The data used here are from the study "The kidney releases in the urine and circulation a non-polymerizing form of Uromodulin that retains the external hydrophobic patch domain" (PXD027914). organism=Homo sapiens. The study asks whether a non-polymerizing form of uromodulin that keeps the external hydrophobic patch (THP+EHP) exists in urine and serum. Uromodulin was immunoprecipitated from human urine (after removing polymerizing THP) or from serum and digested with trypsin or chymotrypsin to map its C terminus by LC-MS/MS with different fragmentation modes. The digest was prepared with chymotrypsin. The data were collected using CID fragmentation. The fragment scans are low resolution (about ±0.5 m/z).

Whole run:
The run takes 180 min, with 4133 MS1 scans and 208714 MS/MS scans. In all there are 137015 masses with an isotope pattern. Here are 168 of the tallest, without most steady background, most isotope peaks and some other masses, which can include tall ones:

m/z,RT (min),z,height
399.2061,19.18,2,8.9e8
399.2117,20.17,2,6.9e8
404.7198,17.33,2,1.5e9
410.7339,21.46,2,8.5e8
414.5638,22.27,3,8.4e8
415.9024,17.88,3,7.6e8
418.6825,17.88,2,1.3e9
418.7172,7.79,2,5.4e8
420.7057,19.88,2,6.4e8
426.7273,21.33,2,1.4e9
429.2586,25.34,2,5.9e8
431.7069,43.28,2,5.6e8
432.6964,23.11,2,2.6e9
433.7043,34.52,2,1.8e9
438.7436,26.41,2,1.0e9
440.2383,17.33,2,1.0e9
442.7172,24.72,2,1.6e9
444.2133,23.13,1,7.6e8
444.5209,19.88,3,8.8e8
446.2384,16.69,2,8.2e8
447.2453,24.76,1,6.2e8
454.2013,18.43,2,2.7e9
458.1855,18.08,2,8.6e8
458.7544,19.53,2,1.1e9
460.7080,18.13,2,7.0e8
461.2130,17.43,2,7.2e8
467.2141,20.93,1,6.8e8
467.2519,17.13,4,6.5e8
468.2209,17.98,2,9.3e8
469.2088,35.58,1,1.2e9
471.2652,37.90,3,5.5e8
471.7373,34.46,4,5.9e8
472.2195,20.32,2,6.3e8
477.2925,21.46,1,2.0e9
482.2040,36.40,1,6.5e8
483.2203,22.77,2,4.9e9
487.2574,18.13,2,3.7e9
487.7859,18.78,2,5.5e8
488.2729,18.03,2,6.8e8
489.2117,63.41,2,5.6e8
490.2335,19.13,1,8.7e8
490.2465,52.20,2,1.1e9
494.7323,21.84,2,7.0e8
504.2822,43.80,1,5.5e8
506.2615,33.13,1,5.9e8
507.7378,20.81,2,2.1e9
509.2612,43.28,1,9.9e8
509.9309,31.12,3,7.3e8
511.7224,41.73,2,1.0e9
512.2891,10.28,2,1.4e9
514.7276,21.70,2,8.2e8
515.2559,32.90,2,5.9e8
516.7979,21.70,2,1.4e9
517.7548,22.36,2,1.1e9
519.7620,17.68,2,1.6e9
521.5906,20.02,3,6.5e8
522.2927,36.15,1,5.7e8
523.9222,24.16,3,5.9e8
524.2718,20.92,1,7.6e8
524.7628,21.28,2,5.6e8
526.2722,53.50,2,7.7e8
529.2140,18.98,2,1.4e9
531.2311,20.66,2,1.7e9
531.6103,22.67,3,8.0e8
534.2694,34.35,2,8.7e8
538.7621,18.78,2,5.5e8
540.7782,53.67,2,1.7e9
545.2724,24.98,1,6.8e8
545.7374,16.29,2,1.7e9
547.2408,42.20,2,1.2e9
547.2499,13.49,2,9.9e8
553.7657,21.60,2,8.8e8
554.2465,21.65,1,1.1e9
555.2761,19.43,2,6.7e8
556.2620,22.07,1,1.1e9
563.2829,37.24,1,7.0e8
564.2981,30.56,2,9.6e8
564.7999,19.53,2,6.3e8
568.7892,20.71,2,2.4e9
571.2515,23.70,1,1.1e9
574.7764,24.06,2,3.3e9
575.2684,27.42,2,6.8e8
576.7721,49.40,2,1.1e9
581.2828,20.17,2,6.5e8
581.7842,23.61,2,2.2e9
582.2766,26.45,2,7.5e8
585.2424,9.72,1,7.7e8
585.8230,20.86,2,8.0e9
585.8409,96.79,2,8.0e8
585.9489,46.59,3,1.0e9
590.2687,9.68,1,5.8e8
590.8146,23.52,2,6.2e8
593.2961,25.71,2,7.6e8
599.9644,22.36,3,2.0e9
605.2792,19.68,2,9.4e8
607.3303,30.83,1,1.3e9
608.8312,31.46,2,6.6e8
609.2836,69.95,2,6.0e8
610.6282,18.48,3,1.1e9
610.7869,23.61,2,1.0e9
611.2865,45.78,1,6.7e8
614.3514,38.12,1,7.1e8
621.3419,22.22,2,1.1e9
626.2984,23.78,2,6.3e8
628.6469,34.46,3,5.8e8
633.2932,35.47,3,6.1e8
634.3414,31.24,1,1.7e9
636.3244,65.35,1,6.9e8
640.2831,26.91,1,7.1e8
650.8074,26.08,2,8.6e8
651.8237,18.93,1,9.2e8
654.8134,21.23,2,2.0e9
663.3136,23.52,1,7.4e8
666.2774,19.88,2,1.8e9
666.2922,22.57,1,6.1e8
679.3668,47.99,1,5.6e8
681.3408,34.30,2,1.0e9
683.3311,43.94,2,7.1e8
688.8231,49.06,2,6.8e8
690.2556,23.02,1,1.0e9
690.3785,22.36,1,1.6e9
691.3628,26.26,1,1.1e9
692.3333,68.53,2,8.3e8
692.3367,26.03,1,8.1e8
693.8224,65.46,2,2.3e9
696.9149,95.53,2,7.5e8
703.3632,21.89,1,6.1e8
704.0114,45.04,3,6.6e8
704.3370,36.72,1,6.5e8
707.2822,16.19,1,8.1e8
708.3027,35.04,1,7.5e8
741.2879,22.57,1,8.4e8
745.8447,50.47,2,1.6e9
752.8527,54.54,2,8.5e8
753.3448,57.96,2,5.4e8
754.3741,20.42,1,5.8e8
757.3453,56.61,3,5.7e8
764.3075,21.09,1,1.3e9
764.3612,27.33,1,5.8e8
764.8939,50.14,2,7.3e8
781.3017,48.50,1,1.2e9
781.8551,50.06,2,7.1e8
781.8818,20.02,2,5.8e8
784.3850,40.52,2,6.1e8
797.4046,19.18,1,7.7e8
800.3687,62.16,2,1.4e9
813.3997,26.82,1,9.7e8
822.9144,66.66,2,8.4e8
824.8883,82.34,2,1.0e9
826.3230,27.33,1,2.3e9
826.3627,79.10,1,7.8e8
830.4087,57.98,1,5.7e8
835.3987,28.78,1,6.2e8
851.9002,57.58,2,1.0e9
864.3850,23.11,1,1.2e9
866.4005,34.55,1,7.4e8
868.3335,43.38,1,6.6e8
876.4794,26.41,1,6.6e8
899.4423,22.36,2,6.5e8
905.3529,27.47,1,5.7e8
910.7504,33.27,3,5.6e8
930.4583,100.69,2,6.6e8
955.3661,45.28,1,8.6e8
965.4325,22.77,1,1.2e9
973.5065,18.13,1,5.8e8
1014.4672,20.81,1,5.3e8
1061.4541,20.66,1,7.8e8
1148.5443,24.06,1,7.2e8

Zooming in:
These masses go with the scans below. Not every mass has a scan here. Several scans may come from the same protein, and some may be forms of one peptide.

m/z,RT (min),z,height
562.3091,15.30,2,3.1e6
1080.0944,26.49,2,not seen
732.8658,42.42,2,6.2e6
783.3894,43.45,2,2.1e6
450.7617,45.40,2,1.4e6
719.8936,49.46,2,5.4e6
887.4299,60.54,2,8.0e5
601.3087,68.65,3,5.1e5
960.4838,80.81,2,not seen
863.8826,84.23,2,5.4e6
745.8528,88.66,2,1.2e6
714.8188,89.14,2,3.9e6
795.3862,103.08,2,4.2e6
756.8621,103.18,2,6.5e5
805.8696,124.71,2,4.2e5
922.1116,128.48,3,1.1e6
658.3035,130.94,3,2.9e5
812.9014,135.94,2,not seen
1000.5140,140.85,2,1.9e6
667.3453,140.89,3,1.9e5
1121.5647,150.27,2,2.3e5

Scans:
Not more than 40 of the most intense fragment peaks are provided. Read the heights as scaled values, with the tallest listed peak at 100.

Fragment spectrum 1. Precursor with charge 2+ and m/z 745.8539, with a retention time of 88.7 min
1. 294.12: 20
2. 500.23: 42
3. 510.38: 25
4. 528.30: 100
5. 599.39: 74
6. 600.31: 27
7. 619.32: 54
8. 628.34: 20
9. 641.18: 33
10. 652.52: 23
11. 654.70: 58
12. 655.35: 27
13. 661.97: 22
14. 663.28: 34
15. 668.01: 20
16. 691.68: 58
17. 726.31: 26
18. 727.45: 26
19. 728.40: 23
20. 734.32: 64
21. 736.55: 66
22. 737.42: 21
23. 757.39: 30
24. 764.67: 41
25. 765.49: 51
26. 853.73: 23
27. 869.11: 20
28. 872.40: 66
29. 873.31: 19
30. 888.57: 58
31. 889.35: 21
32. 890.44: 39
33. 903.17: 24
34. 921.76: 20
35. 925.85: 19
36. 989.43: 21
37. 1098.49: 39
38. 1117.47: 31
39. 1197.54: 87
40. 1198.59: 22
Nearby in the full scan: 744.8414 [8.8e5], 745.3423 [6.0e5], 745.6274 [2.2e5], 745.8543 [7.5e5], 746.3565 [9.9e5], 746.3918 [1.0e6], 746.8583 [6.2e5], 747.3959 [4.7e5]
Rank 1: VVDVSQEDPEVQF
Probability correct: 99%
Annotation:
* 294.12 = y2
* 500.23 = b5
* 619.32 = y5
* 628.34 = b6
* 734.32 = y6
* 736.55 = parent-H2O^2
* 757.39 = b7
* 872.40 = b8
* 873.31 = b8 M+1
* 1098.49 = b10
* 1197.54 = b11
* 1198.59 = b11 M+1

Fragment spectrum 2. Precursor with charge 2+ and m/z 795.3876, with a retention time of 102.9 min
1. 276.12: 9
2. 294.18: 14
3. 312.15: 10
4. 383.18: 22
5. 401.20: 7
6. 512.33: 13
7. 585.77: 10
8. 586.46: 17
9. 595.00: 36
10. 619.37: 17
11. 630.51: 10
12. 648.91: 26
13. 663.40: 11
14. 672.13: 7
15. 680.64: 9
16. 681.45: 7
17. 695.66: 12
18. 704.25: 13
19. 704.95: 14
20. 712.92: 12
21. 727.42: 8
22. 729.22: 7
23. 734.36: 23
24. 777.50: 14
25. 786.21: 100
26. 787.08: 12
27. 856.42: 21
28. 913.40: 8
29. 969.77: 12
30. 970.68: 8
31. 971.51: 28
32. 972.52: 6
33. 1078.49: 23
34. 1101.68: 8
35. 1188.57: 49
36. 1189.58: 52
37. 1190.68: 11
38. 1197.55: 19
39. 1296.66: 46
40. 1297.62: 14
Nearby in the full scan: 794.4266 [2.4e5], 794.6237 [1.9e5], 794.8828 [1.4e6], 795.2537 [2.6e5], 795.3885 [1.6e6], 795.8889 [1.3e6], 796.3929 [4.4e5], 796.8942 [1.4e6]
Relative to scan 1, this peptide measures about 99.07 Da heavier. Shared peaks include scan 1's y2, y5 and y6. Shifted by that mass: that scan's b6 to 727.42 (b7 here), b7 to 856.42 (b8 here), b8 to 971.51 (b9 here), b10 to 1197.55 (b11 here), b11 to 1296.66 (b12 here).
Rank 1: VVVDVSQEDPEVQF
Probability correct: 90%
Annotation:
* 276.12 = y2-H2O
* 294.18 = y2
* 512.33 = b5
* 619.37 = y5
* 727.42 = b7
* 734.36 = y6
* 786.21 = parent-H2O^2
* 856.42 = b8
* 971.51 = b9
* 972.52 = b9 M+1
* 1078.49 = y9
* 1197.55 = b11
* 1296.66 = b12
* 1297.62 = b12 M+1

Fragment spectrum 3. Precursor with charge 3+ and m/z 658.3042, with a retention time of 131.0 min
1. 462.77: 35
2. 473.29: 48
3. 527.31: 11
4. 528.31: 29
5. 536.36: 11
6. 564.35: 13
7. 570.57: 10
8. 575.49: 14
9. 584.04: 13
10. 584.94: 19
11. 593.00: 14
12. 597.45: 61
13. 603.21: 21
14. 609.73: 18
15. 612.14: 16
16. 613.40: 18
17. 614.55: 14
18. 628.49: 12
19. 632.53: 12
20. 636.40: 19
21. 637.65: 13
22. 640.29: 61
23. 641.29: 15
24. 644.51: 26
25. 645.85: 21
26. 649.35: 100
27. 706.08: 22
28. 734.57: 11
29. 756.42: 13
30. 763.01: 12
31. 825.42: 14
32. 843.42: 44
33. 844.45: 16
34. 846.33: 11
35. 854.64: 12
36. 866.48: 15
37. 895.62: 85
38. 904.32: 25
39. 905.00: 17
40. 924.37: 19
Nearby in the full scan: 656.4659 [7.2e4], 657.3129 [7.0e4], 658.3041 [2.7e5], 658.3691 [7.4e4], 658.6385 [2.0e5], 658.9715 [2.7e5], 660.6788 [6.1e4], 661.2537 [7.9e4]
Rank 1: GPPC(+57.02)PSC(+57.02)PAPEFLGGPSVF
Probability correct: 60%
Lower-ranked matches: something unlisted, probability 40%
Annotation:
* 462.77 = b9^2
* 640.29 = b12-H2O^2
* 649.35 = b12^2
* 706.08 = b13^2
* 734.57 = b14^2
* 756.42 = b7
* 763.01 = b15^2
* 895.62 = b18-H2O^2
* 904.32 = b18^2
* 924.37 = b9

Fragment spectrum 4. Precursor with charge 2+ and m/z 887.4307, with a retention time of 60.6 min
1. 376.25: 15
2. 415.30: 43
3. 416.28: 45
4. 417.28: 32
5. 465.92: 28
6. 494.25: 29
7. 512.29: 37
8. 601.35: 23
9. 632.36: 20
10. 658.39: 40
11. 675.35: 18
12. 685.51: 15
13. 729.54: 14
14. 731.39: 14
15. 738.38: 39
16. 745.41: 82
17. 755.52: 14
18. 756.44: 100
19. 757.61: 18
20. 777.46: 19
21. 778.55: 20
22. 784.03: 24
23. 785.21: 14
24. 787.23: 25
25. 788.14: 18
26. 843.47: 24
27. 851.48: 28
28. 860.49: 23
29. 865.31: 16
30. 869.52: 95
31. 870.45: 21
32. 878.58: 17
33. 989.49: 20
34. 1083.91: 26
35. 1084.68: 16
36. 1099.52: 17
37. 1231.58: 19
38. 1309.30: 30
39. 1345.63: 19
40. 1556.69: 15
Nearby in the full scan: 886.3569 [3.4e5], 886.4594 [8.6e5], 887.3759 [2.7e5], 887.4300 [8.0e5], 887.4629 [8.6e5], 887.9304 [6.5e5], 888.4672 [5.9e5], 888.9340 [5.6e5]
Rank 1: TVDLNNQEEVEDAVKA
Probability correct: 99%
Annotation:
* 632.36 = y6
* 731.39 = y7
* 778.55 = y14-H2O^2
* 860.49 = y8
* 878.58 = parent-H2O^2
* 989.49 = y9
* 1099.52 = y10-H2O
* 1231.58 = y11
* 1345.63 = y12
* 1556.69 = b14

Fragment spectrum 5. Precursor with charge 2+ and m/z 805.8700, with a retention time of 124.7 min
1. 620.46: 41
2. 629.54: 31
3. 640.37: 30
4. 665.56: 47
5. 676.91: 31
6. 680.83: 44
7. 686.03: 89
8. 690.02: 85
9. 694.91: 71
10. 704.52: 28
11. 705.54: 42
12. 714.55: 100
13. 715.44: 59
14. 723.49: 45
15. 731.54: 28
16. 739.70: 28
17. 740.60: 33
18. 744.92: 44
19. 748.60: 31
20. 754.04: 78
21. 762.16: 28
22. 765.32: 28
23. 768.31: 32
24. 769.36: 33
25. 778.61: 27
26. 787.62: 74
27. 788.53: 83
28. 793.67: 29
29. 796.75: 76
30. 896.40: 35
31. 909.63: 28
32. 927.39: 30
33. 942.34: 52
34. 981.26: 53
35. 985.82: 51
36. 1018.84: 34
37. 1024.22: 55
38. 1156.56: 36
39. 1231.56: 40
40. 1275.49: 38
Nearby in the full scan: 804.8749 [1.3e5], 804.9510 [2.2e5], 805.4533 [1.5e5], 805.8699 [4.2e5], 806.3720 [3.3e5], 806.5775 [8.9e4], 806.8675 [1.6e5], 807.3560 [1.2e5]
Rank 1: TMFPHTPDNSFLGF
Probability correct: 99%
Annotation:
* 690.02 = y12^2
* 796.75 = parent-H2O^2
* 896.40 = y8
* 927.39 = b8
* 1231.56 = y11
* 1275.49 = b11

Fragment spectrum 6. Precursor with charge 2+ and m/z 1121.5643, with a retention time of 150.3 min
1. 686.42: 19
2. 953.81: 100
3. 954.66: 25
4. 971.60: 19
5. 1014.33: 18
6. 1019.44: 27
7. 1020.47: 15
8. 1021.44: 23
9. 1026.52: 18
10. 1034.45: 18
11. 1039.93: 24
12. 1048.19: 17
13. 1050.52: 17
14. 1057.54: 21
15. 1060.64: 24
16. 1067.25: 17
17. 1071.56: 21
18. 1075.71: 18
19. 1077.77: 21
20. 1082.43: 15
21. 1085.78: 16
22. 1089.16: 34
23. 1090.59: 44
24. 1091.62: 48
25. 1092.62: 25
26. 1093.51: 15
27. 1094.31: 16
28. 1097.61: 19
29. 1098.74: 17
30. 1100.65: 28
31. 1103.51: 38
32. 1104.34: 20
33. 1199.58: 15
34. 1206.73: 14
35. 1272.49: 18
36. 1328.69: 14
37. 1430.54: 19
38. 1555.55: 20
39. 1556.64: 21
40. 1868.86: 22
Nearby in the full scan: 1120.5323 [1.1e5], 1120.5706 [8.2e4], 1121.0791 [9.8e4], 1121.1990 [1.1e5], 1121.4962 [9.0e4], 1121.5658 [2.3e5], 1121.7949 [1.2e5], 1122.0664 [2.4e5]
Against scan 4, the neutral mass is about 468.27 Da heavier. Recurring here: scan 4's b14. Shifted by that mass: that scan's y6 to 1100.65 (y10 here), y7 to 1199.58 (y11 here), y8 to 1328.69 (y12 here).
Rank 1: TVDLNNQEEVEDAVKAILNQ
Probability correct: 90%
Annotation:
* 686.42 = y6
* 971.60 = y9
* 1021.44 = y18^2
* 1026.52 = b9-NH3
* 1100.65 = y10
* 1199.58 = y11
* 1328.69 = y12
* 1556.64 = b14
* 1868.86 = b17

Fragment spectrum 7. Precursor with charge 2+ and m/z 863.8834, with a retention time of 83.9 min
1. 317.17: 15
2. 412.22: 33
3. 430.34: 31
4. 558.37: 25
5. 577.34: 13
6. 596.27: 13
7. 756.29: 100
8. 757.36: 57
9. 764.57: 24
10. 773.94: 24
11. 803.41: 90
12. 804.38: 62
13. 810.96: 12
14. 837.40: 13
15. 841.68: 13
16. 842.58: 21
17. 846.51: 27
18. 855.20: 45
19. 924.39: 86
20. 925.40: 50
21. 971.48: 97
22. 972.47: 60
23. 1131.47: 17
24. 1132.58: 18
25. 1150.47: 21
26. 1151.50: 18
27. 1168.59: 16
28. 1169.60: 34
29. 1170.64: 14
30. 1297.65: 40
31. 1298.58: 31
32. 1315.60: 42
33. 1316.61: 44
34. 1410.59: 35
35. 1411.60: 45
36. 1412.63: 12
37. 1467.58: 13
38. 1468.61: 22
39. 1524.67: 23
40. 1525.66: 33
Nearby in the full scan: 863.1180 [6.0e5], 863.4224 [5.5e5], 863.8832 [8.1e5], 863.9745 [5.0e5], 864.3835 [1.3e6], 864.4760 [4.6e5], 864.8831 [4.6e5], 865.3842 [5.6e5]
Rank 1: GPPC(+57.02)PSC(+57.02)PAPEFLGGPS
Probability correct: 99%
Annotation:
* 317.17 = y4
* 412.22 = b4
* 430.34 = y5
* 577.34 = y6
* 596.27 = b6
* 756.29 = b7
* 757.36 = b7 M+1
* 803.41 = y8
* 855.20 = parent-H2O^2
* 924.39 = b9
* 925.40 = b9 M+1
* 971.48 = y10
* 972.47 = y10 M+1
* 1131.47 = y11
* 1132.58 = b11-H2O
* 1150.47 = b11
* 1151.50 = b11 M+1
* 1297.65 = b12
* 1298.58 = b12 M+1
* 1315.60 = y13
* 1410.59 = b13
* 1467.58 = b14
* 1524.67 = b15

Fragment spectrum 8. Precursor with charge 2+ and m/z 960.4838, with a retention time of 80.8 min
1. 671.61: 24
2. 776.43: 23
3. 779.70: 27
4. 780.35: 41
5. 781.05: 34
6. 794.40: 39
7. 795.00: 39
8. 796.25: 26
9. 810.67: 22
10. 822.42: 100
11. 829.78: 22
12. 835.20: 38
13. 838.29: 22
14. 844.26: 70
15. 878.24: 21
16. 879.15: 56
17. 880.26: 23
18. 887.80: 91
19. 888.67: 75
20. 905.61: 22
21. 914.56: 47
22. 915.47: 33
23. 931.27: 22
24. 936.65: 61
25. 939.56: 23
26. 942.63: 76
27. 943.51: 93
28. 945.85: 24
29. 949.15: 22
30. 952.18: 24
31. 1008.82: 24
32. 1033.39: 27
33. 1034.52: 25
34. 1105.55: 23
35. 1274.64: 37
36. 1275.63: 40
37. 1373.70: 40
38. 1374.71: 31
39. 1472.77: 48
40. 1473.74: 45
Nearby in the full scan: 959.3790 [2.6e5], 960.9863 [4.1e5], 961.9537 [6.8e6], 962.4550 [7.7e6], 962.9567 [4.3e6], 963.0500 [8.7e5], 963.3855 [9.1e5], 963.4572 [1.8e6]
Rank 1: MISRTPEVTC(+57.02)VVVDVSQ
Probability correct: 99%
Annotation:
* 795.00 = y14^2
* 838.29 = y15^2
* 905.61 = y8
* 914.56 = b8
* 915.47 = b8 M+1
* 1105.55 = y10
* 1274.64 = b11
* 1373.70 = b12
* 1374.71 = b12 M+1
* 1472.77 = b13
* 1473.74 = b13 M+1

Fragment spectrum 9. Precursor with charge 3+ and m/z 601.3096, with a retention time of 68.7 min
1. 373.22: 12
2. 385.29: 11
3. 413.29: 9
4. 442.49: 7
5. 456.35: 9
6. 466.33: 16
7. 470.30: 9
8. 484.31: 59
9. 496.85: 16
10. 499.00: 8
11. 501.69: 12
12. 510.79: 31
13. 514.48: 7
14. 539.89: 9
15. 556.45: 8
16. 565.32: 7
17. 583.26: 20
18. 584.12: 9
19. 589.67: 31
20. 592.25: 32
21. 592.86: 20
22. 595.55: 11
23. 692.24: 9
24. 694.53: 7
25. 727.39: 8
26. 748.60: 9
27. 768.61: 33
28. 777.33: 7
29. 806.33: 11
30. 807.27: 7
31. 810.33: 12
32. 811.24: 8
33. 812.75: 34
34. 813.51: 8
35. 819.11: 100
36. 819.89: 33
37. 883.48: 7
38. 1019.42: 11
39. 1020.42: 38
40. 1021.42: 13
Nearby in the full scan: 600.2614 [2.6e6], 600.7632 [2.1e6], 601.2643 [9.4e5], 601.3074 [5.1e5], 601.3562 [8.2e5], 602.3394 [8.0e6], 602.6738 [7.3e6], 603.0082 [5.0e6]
Rank 1: EKINVADIINGAQEKC(+57.02)
Probability correct: 75%
Lower-ranked matches: something unlisted, probability 25%
Annotation:
* 442.49 = b8^2
* 499.00 = b9^2
* 565.32 = y10-H2O^2
* 595.55 = parent-H2O^3
* 692.24 = y6
* 748.60 = b14^2
* 806.33 = y7
* 807.27 = y7 M+1
* 812.75 = b15^2
* 883.48 = b8

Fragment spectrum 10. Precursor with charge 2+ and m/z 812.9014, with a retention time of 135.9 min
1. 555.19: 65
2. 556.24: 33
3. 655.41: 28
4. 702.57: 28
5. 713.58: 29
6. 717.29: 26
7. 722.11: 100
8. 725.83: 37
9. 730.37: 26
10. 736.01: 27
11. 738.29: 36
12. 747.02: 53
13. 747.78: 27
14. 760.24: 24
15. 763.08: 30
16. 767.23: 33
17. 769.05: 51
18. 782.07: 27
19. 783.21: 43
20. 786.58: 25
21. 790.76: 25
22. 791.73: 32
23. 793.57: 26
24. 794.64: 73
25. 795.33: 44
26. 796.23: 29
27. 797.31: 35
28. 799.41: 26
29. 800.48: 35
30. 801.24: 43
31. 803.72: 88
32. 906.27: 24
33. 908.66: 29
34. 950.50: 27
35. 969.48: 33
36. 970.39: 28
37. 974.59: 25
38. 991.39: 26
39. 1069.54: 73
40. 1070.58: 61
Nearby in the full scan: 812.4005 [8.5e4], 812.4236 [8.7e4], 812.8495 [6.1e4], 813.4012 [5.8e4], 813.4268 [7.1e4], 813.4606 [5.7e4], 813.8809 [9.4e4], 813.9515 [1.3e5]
Rank 1: ITILDVNDNAPEFY as its M+1 isotope
Probability correct: 65%
Lower-ranked matches: something unlisted, probability 35%
Annotation:
* 555.19 = y4
* 655.41 = b6
* 803.72 = parent-H2O^2
* 969.48 = y8
* 1069.54 = b10
* 1070.58 = b10 M+1

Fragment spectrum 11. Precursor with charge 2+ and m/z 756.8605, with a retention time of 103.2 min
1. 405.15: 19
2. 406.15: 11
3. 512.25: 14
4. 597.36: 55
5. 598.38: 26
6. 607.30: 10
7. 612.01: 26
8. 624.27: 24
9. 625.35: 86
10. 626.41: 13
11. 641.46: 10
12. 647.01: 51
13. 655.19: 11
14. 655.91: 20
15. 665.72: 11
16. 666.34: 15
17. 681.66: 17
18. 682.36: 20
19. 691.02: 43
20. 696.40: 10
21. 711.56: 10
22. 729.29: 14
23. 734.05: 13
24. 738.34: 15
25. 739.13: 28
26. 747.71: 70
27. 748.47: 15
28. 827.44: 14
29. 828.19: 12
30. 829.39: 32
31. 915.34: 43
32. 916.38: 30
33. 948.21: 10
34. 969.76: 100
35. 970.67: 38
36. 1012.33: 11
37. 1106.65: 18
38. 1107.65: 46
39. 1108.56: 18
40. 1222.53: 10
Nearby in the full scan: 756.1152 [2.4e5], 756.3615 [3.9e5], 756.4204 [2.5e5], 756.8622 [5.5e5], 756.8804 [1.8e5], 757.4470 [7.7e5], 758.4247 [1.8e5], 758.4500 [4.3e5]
Rank 1: C(+57.02)HGQVM(+15.99)WPPLSAL as its M+1 isotope
Probability correct: 98%
Annotation:
* 597.36 = y6
* 598.38 = y6 M+1
* 612.01 = b10^2
* 691.02 = b12^2
* 729.29 = b6
* 747.71 = parent-H2O^2
* 915.34 = b7
* 916.38 = b7 M+1
* 1012.33 = b8
* 1222.53 = b10

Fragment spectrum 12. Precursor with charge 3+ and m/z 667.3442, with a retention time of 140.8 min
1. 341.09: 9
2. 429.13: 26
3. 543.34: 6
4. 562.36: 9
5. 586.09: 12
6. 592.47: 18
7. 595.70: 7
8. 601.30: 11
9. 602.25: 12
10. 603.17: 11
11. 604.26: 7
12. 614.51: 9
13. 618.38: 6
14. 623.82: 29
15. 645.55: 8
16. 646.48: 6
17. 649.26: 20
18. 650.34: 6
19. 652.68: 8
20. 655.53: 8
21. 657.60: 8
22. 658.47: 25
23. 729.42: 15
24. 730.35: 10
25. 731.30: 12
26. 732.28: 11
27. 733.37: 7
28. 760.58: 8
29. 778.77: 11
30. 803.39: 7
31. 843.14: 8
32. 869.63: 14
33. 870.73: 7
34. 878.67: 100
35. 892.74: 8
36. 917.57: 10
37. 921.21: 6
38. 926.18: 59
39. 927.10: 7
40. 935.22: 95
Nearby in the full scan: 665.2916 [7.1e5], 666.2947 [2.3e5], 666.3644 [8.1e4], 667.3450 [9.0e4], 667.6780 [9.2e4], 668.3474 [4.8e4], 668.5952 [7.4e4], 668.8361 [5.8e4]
Rank 1: TVDLNNQEEVEDAVKAIL
Probability correct: 90%
Annotation:
* 429.13 = b4
* 614.51 = y6
* 778.77 = b14^2
* 869.63 = b16-H2O^2
* 878.67 = b16^2
* 926.18 = b17-H2O^2
* 935.22 = b17^2

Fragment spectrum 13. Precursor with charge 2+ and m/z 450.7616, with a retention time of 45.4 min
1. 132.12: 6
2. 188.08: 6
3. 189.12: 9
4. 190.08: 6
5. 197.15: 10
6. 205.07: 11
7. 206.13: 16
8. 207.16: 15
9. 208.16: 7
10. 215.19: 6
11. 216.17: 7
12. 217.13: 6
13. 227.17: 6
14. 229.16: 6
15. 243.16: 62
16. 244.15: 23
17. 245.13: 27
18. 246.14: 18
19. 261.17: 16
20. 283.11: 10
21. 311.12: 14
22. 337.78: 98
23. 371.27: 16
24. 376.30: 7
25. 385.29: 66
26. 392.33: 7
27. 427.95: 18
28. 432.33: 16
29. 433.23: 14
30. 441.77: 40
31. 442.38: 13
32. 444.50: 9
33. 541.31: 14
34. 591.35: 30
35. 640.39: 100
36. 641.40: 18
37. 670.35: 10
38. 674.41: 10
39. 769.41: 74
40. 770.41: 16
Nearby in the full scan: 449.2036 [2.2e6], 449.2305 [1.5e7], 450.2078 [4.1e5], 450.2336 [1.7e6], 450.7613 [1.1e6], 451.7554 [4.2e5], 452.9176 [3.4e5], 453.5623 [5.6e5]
Rank 1: VGDRIVEL
Probability correct: 99%
Annotation:
* 132.12 = y1
* 243.16 = y2-H2O
* 261.17 = y2
* 385.29 = b7^2
* 392.33 = y7-H2O^2
* 441.77 = parent-H2O^2
* 541.31 = b5
* 640.39 = b6
* 641.40 = b6 M+1
* 769.41 = b7
* 770.41 = b7 M+1

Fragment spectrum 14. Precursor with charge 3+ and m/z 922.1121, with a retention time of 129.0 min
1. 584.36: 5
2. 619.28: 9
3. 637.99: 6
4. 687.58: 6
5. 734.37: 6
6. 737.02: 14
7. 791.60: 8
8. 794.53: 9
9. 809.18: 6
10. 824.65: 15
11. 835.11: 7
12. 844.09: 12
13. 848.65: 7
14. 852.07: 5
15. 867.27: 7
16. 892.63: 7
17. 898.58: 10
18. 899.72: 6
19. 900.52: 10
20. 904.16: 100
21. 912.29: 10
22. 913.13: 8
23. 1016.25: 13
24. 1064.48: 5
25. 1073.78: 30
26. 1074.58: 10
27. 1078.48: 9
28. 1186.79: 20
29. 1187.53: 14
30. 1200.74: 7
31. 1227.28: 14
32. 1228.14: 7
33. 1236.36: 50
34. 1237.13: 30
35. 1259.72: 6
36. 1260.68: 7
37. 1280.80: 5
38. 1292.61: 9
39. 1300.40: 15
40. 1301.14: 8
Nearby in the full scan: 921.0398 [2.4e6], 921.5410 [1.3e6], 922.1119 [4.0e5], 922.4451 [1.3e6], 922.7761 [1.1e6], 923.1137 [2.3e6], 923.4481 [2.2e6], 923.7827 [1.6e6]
Compared with scan 2, this peptide measures about 1174.55 Da heavier. Recurring here: scan 2's y5, y6 and y9.
Rank 1: MISRTPEVTC(+57.02)VVVDVSQEDPEVQF
Probability correct: 90%
Annotation:
* 619.28 = y5
* 734.37 = y6
* 737.02 = b13^2
* 794.53 = b14^2
* 835.11 = b15-H2O^2
* 844.09 = b15^2
* 1016.25 = b18^2
* 1064.48 = b19-H2O^2
* 1073.78 = b19^2
* 1078.48 = y9
* 1186.79 = b21^2
* 1227.28 = b22-H2O^2
* 1236.36 = b22^2
* 1260.68 = y22^2
* 1292.61 = y11
* 1300.40 = b23^2

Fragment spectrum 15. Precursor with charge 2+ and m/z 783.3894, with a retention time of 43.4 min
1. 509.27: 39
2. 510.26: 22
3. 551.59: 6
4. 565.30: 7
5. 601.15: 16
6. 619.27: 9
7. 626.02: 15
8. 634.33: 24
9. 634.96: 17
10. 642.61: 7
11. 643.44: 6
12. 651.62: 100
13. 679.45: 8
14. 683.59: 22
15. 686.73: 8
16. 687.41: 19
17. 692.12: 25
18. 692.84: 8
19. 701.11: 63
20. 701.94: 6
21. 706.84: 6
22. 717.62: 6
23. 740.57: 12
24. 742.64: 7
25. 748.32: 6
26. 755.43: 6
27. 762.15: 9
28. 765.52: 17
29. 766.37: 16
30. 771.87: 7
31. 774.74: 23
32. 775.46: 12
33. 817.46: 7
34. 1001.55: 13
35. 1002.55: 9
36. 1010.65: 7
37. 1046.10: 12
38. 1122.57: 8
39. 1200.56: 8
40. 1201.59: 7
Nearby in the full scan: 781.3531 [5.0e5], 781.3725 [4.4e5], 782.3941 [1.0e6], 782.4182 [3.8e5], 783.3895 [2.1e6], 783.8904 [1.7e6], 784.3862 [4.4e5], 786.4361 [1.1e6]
Rank 1: TVDKSRWQEGNVF
Probability correct: 99%
Annotation:
* 509.27 = y8-H2O^2
* 565.30 = y5
* 626.02 = y10^2
* 651.62 = b11^2
* 683.59 = y11^2
* 687.41 = b6
* 701.11 = b12^2
* 774.74 = parent-H2O^2
* 1001.55 = b8
* 1002.55 = b8 M+1
* 1122.57 = y9

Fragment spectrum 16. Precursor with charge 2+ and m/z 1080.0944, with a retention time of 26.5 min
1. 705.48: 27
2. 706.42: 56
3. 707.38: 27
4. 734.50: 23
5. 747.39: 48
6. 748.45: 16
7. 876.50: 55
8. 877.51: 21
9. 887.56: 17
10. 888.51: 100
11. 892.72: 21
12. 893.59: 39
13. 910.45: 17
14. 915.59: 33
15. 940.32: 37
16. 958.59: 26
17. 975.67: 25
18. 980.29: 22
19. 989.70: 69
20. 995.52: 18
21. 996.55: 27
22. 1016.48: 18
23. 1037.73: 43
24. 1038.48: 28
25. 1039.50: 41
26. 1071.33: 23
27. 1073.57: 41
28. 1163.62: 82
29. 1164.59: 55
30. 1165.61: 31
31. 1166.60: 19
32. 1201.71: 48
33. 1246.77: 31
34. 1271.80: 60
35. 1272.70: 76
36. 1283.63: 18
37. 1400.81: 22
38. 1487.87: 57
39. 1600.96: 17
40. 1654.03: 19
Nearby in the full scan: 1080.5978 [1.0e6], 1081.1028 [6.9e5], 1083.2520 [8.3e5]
Rank 1: SIEKTISKAKGQPREPQVY
Probability correct: 99%
Annotation:
* 887.56 = b8
* 888.51 = y7
* 915.59 = y16^2
* 940.32 = b17^2
* 958.59 = b9
* 980.29 = y17^2
* 989.70 = b18^2
* 1016.48 = y8
* 1071.33 = parent-H2O^2
* 1073.57 = y9
* 1201.71 = y10
* 1271.80 = b12
* 1272.70 = y11
* 1400.81 = y12
* 1487.87 = y13
* 1600.96 = y14
* 1654.03 = b15

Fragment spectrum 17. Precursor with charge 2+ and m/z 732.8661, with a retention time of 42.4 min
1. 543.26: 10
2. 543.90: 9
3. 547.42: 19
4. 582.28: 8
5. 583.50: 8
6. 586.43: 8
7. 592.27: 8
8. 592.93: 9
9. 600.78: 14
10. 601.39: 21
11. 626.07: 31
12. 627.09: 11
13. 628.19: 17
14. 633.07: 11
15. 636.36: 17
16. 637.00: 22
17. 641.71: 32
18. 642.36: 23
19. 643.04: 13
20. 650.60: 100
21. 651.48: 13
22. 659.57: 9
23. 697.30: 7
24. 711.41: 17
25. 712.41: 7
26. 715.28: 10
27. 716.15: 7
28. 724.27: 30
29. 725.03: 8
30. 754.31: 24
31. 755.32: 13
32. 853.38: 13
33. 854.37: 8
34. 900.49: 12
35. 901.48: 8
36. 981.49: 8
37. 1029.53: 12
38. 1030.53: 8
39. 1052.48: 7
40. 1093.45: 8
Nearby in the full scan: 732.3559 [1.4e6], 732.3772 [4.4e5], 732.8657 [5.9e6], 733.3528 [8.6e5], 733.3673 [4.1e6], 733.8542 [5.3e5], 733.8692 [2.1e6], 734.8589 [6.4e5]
Against scan 15, this peptide measures about 101.05 Da lighter. Shared peaks include scan 15's y10^2. Moved by the same mass, divided by the ion's charge: that scan's b6 to 586.43 (b5 here), b8 to 900.49 (b7 here), b12^2 to 650.60 (b11^2 here).
Rank 1: VDKSRWQEGNVF
Probability correct: 99%
Annotation:
* 586.43 = b5
* 626.07 = y10^2
* 650.60 = b11^2
* 754.31 = b6-H2O
* 755.32 = b6-H2O M+1
* 900.49 = b7
* 901.48 = b7 M+1
* 1029.53 = b8
* 1030.53 = b8 M+1

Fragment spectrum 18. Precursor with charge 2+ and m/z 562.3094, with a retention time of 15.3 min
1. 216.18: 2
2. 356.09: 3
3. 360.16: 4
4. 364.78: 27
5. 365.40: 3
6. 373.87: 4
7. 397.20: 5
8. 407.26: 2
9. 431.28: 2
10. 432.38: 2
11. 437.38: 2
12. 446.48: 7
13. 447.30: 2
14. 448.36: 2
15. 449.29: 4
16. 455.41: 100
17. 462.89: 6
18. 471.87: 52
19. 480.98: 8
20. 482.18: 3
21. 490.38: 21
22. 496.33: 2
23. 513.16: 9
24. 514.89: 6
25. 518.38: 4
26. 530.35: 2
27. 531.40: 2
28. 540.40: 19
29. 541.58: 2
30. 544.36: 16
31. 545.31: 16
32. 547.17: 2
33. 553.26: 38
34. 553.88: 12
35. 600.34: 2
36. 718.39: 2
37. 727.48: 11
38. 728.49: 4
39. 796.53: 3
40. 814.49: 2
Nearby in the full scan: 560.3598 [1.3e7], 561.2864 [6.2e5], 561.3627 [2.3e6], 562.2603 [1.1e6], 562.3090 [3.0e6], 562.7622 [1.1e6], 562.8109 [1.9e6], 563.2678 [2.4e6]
Rank 1: VDKRVESKY
Probability correct: 99%
Annotation:
* 397.20 = y3
* 455.41 = y7^2
* 471.87 = b8^2
* 513.16 = y8^2
* 553.26 = parent-H2O^2
* 727.48 = b6
* 728.49 = b6 M+1
* 796.53 = b7-H2O
* 814.49 = b7

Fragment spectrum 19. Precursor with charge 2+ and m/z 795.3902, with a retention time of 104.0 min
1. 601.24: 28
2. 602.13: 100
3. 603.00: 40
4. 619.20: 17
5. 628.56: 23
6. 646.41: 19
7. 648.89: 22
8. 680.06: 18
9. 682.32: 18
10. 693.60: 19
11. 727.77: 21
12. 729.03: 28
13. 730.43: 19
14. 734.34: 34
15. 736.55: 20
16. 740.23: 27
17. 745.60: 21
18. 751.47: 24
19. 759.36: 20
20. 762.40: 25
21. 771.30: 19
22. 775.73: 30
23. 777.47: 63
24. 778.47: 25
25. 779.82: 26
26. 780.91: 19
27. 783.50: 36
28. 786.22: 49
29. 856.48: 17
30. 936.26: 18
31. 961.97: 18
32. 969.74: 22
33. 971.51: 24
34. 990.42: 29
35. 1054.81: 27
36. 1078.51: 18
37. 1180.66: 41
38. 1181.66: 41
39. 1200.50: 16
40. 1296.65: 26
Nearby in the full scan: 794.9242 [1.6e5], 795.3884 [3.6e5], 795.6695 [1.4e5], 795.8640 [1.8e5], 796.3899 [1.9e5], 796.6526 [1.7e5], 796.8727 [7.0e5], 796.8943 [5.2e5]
The same precursor as scan 2. Recurring here: that scan's b8, b9, b12, y5, y6 and y9.
Rank 1: VVVDVSQEDPEVQF
Probability correct: 85%
Lower-ranked matches: something unlisted, probability 15%
Annotation:
* 601.24 = y5-H2O
* 619.20 = y5
* 734.34 = y6
* 786.22 = parent-H2O^2
* 856.48 = b8
* 971.51 = b9
* 1078.51 = y9
* 1296.65 = b12

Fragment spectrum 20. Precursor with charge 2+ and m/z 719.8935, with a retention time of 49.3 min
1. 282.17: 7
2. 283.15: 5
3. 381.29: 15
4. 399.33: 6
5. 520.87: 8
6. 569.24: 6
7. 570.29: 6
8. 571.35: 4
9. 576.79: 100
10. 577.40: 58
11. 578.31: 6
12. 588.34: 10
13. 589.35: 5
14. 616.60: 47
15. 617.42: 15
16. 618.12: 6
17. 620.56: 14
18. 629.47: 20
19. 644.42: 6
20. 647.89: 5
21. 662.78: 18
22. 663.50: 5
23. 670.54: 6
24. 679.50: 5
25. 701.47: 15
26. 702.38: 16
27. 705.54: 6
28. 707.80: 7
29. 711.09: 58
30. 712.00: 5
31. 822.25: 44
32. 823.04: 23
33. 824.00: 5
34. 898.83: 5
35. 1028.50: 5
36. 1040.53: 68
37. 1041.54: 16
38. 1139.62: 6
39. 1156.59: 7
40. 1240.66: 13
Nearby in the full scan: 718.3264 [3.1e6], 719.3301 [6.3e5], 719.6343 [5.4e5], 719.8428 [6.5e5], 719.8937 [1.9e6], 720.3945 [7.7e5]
Rank 1: VVTVPSSSLGTKTY
Probability correct: 99%
Annotation:
* 282.17 = b3-H2O
* 381.29 = b4-H2O
* 399.33 = b4
* 520.87 = y10^2
* 569.24 = y5
* 620.56 = b13-H2O^2 or y12^2
* 629.47 = b13^2
* 711.09 = parent-H2O^2
* 1028.50 = b11
* 1040.53 = y10
* 1041.54 = y10 M+1
* 1156.59 = b12
* 1240.66 = y12

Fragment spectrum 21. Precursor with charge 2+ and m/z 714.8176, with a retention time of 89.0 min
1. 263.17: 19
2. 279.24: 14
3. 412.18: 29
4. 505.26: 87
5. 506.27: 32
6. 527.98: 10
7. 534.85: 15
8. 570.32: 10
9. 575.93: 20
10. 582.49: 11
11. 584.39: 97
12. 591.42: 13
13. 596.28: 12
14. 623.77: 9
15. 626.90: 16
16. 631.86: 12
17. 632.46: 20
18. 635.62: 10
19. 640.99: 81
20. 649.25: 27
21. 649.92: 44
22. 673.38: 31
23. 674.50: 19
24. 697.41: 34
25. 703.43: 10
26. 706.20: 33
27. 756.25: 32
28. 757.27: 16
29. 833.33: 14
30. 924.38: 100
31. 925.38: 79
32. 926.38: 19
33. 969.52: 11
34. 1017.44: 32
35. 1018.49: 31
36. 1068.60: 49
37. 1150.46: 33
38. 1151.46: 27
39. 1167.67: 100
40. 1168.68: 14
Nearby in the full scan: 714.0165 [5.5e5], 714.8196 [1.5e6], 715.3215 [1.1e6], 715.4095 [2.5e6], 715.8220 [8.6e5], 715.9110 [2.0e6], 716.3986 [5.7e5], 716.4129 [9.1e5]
Against scan 7, the neutral mass is about 298.13 Da lighter. The peaks in common include that scan's b4, b6, b7, b9 and b11. Shifted by that mass: that scan's y6 to 279.24 (y2 here), y8 to 505.26 (y4 here), y10 to 673.38 (y6 here), y11 to 833.33 (y7 here), y13 to 1017.44 (y9 here).
Rank 1: GPPC(+57.02)PSC(+57.02)PAPEFL
Probability correct: 99%
Annotation:
* 279.24 = y2
* 412.18 = b4
* 505.26 = y4
* 506.27 = y4 M+1
* 596.28 = b6
* 673.38 = y6
* 706.20 = parent-H2O^2
* 756.25 = b7
* 757.27 = b7 M+1
* 833.33 = y7
* 924.38 = b9
* 1017.44 = y9
* 1150.46 = b11
* 1151.46 = b11 M+1

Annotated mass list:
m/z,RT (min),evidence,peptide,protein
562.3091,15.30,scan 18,VDKRVESKY,IGHG4
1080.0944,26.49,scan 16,SIEKTISKAKGQPREPQVY,IGHG4
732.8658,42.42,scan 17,VDKSRWQEGNVF,IGHG4
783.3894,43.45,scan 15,TVDKSRWQEGNVF,IGHG4
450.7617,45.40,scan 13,VGDRIVEL,MGAT5
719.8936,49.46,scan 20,VVTVPSSSLGTKTY,IGHG4
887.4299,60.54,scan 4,TVDLNNQEEVEDAVKA,MGAT5
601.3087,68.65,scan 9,EKINVADIINGAQEKC(+57.02) (uncertain),"MGAT5, if the peptide is right"
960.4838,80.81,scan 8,MISRTPEVTC(+57.02)VVVDVSQ,IGHG4
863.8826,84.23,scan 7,GPPC(+57.02)PSC(+57.02)PAPEFLGGPS,IGHG4
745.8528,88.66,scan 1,VVDVSQEDPEVQF,IGHG4
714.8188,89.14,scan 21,GPPC(+57.02)PSC(+57.02)PAPEFL,IGHG4
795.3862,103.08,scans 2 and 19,VVVDVSQEDPEVQF,IGHG4
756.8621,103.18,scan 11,C(+57.02)HGQVM(+15.99)WPPLSAL as its M+1 isotope,MGAT5
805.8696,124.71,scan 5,TMFPHTPDNSFLGF,MGAT5
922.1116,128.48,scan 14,MISRTPEVTC(+57.02)VVVDVSQEDPEVQF,IGHG4
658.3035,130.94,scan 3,GPPC(+57.02)PSC(+57.02)PAPEFLGGPSVF (uncertain),"IGHG4, if the peptide is right"
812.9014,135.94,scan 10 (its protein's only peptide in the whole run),ITILDVNDNAPEFY as its M+1 isotope (uncertain),"PCDHA13, if the peptide is right (rests on one peptide)"
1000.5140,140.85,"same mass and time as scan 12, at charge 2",TVDLNNQEEVEDAVKAIL,MGAT5
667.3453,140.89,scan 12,TVDLNNQEEVEDAVKAIL,MGAT5
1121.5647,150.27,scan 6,TVDLNNQEEVEDAVKAILNQ,MGAT5

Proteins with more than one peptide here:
- Scans 1, 2, 7, 8, 14, 15, 16, 17, 18, 19, 20 and 21: 11 peptides of Immunoglobulin heavy constant gamma 4 (IGHG4, P01861). These scans cover residues 68-81, 94-119, 132-155, 211-229 and 291-303 of its 396 residues. Scan 3 may belong here too.
- Scans 4, 5, 6, 11, 12 and 13: 6 peptides of Alpha-1,6-mannosylglycoprotein 6-beta-N-acetylglucosaminyltransferase A (MGAT5, Q09328). These scans cover residues 341-348, 413-426, 578-597 and 626-638 of its 741 residues. Scan 9 may belong here too.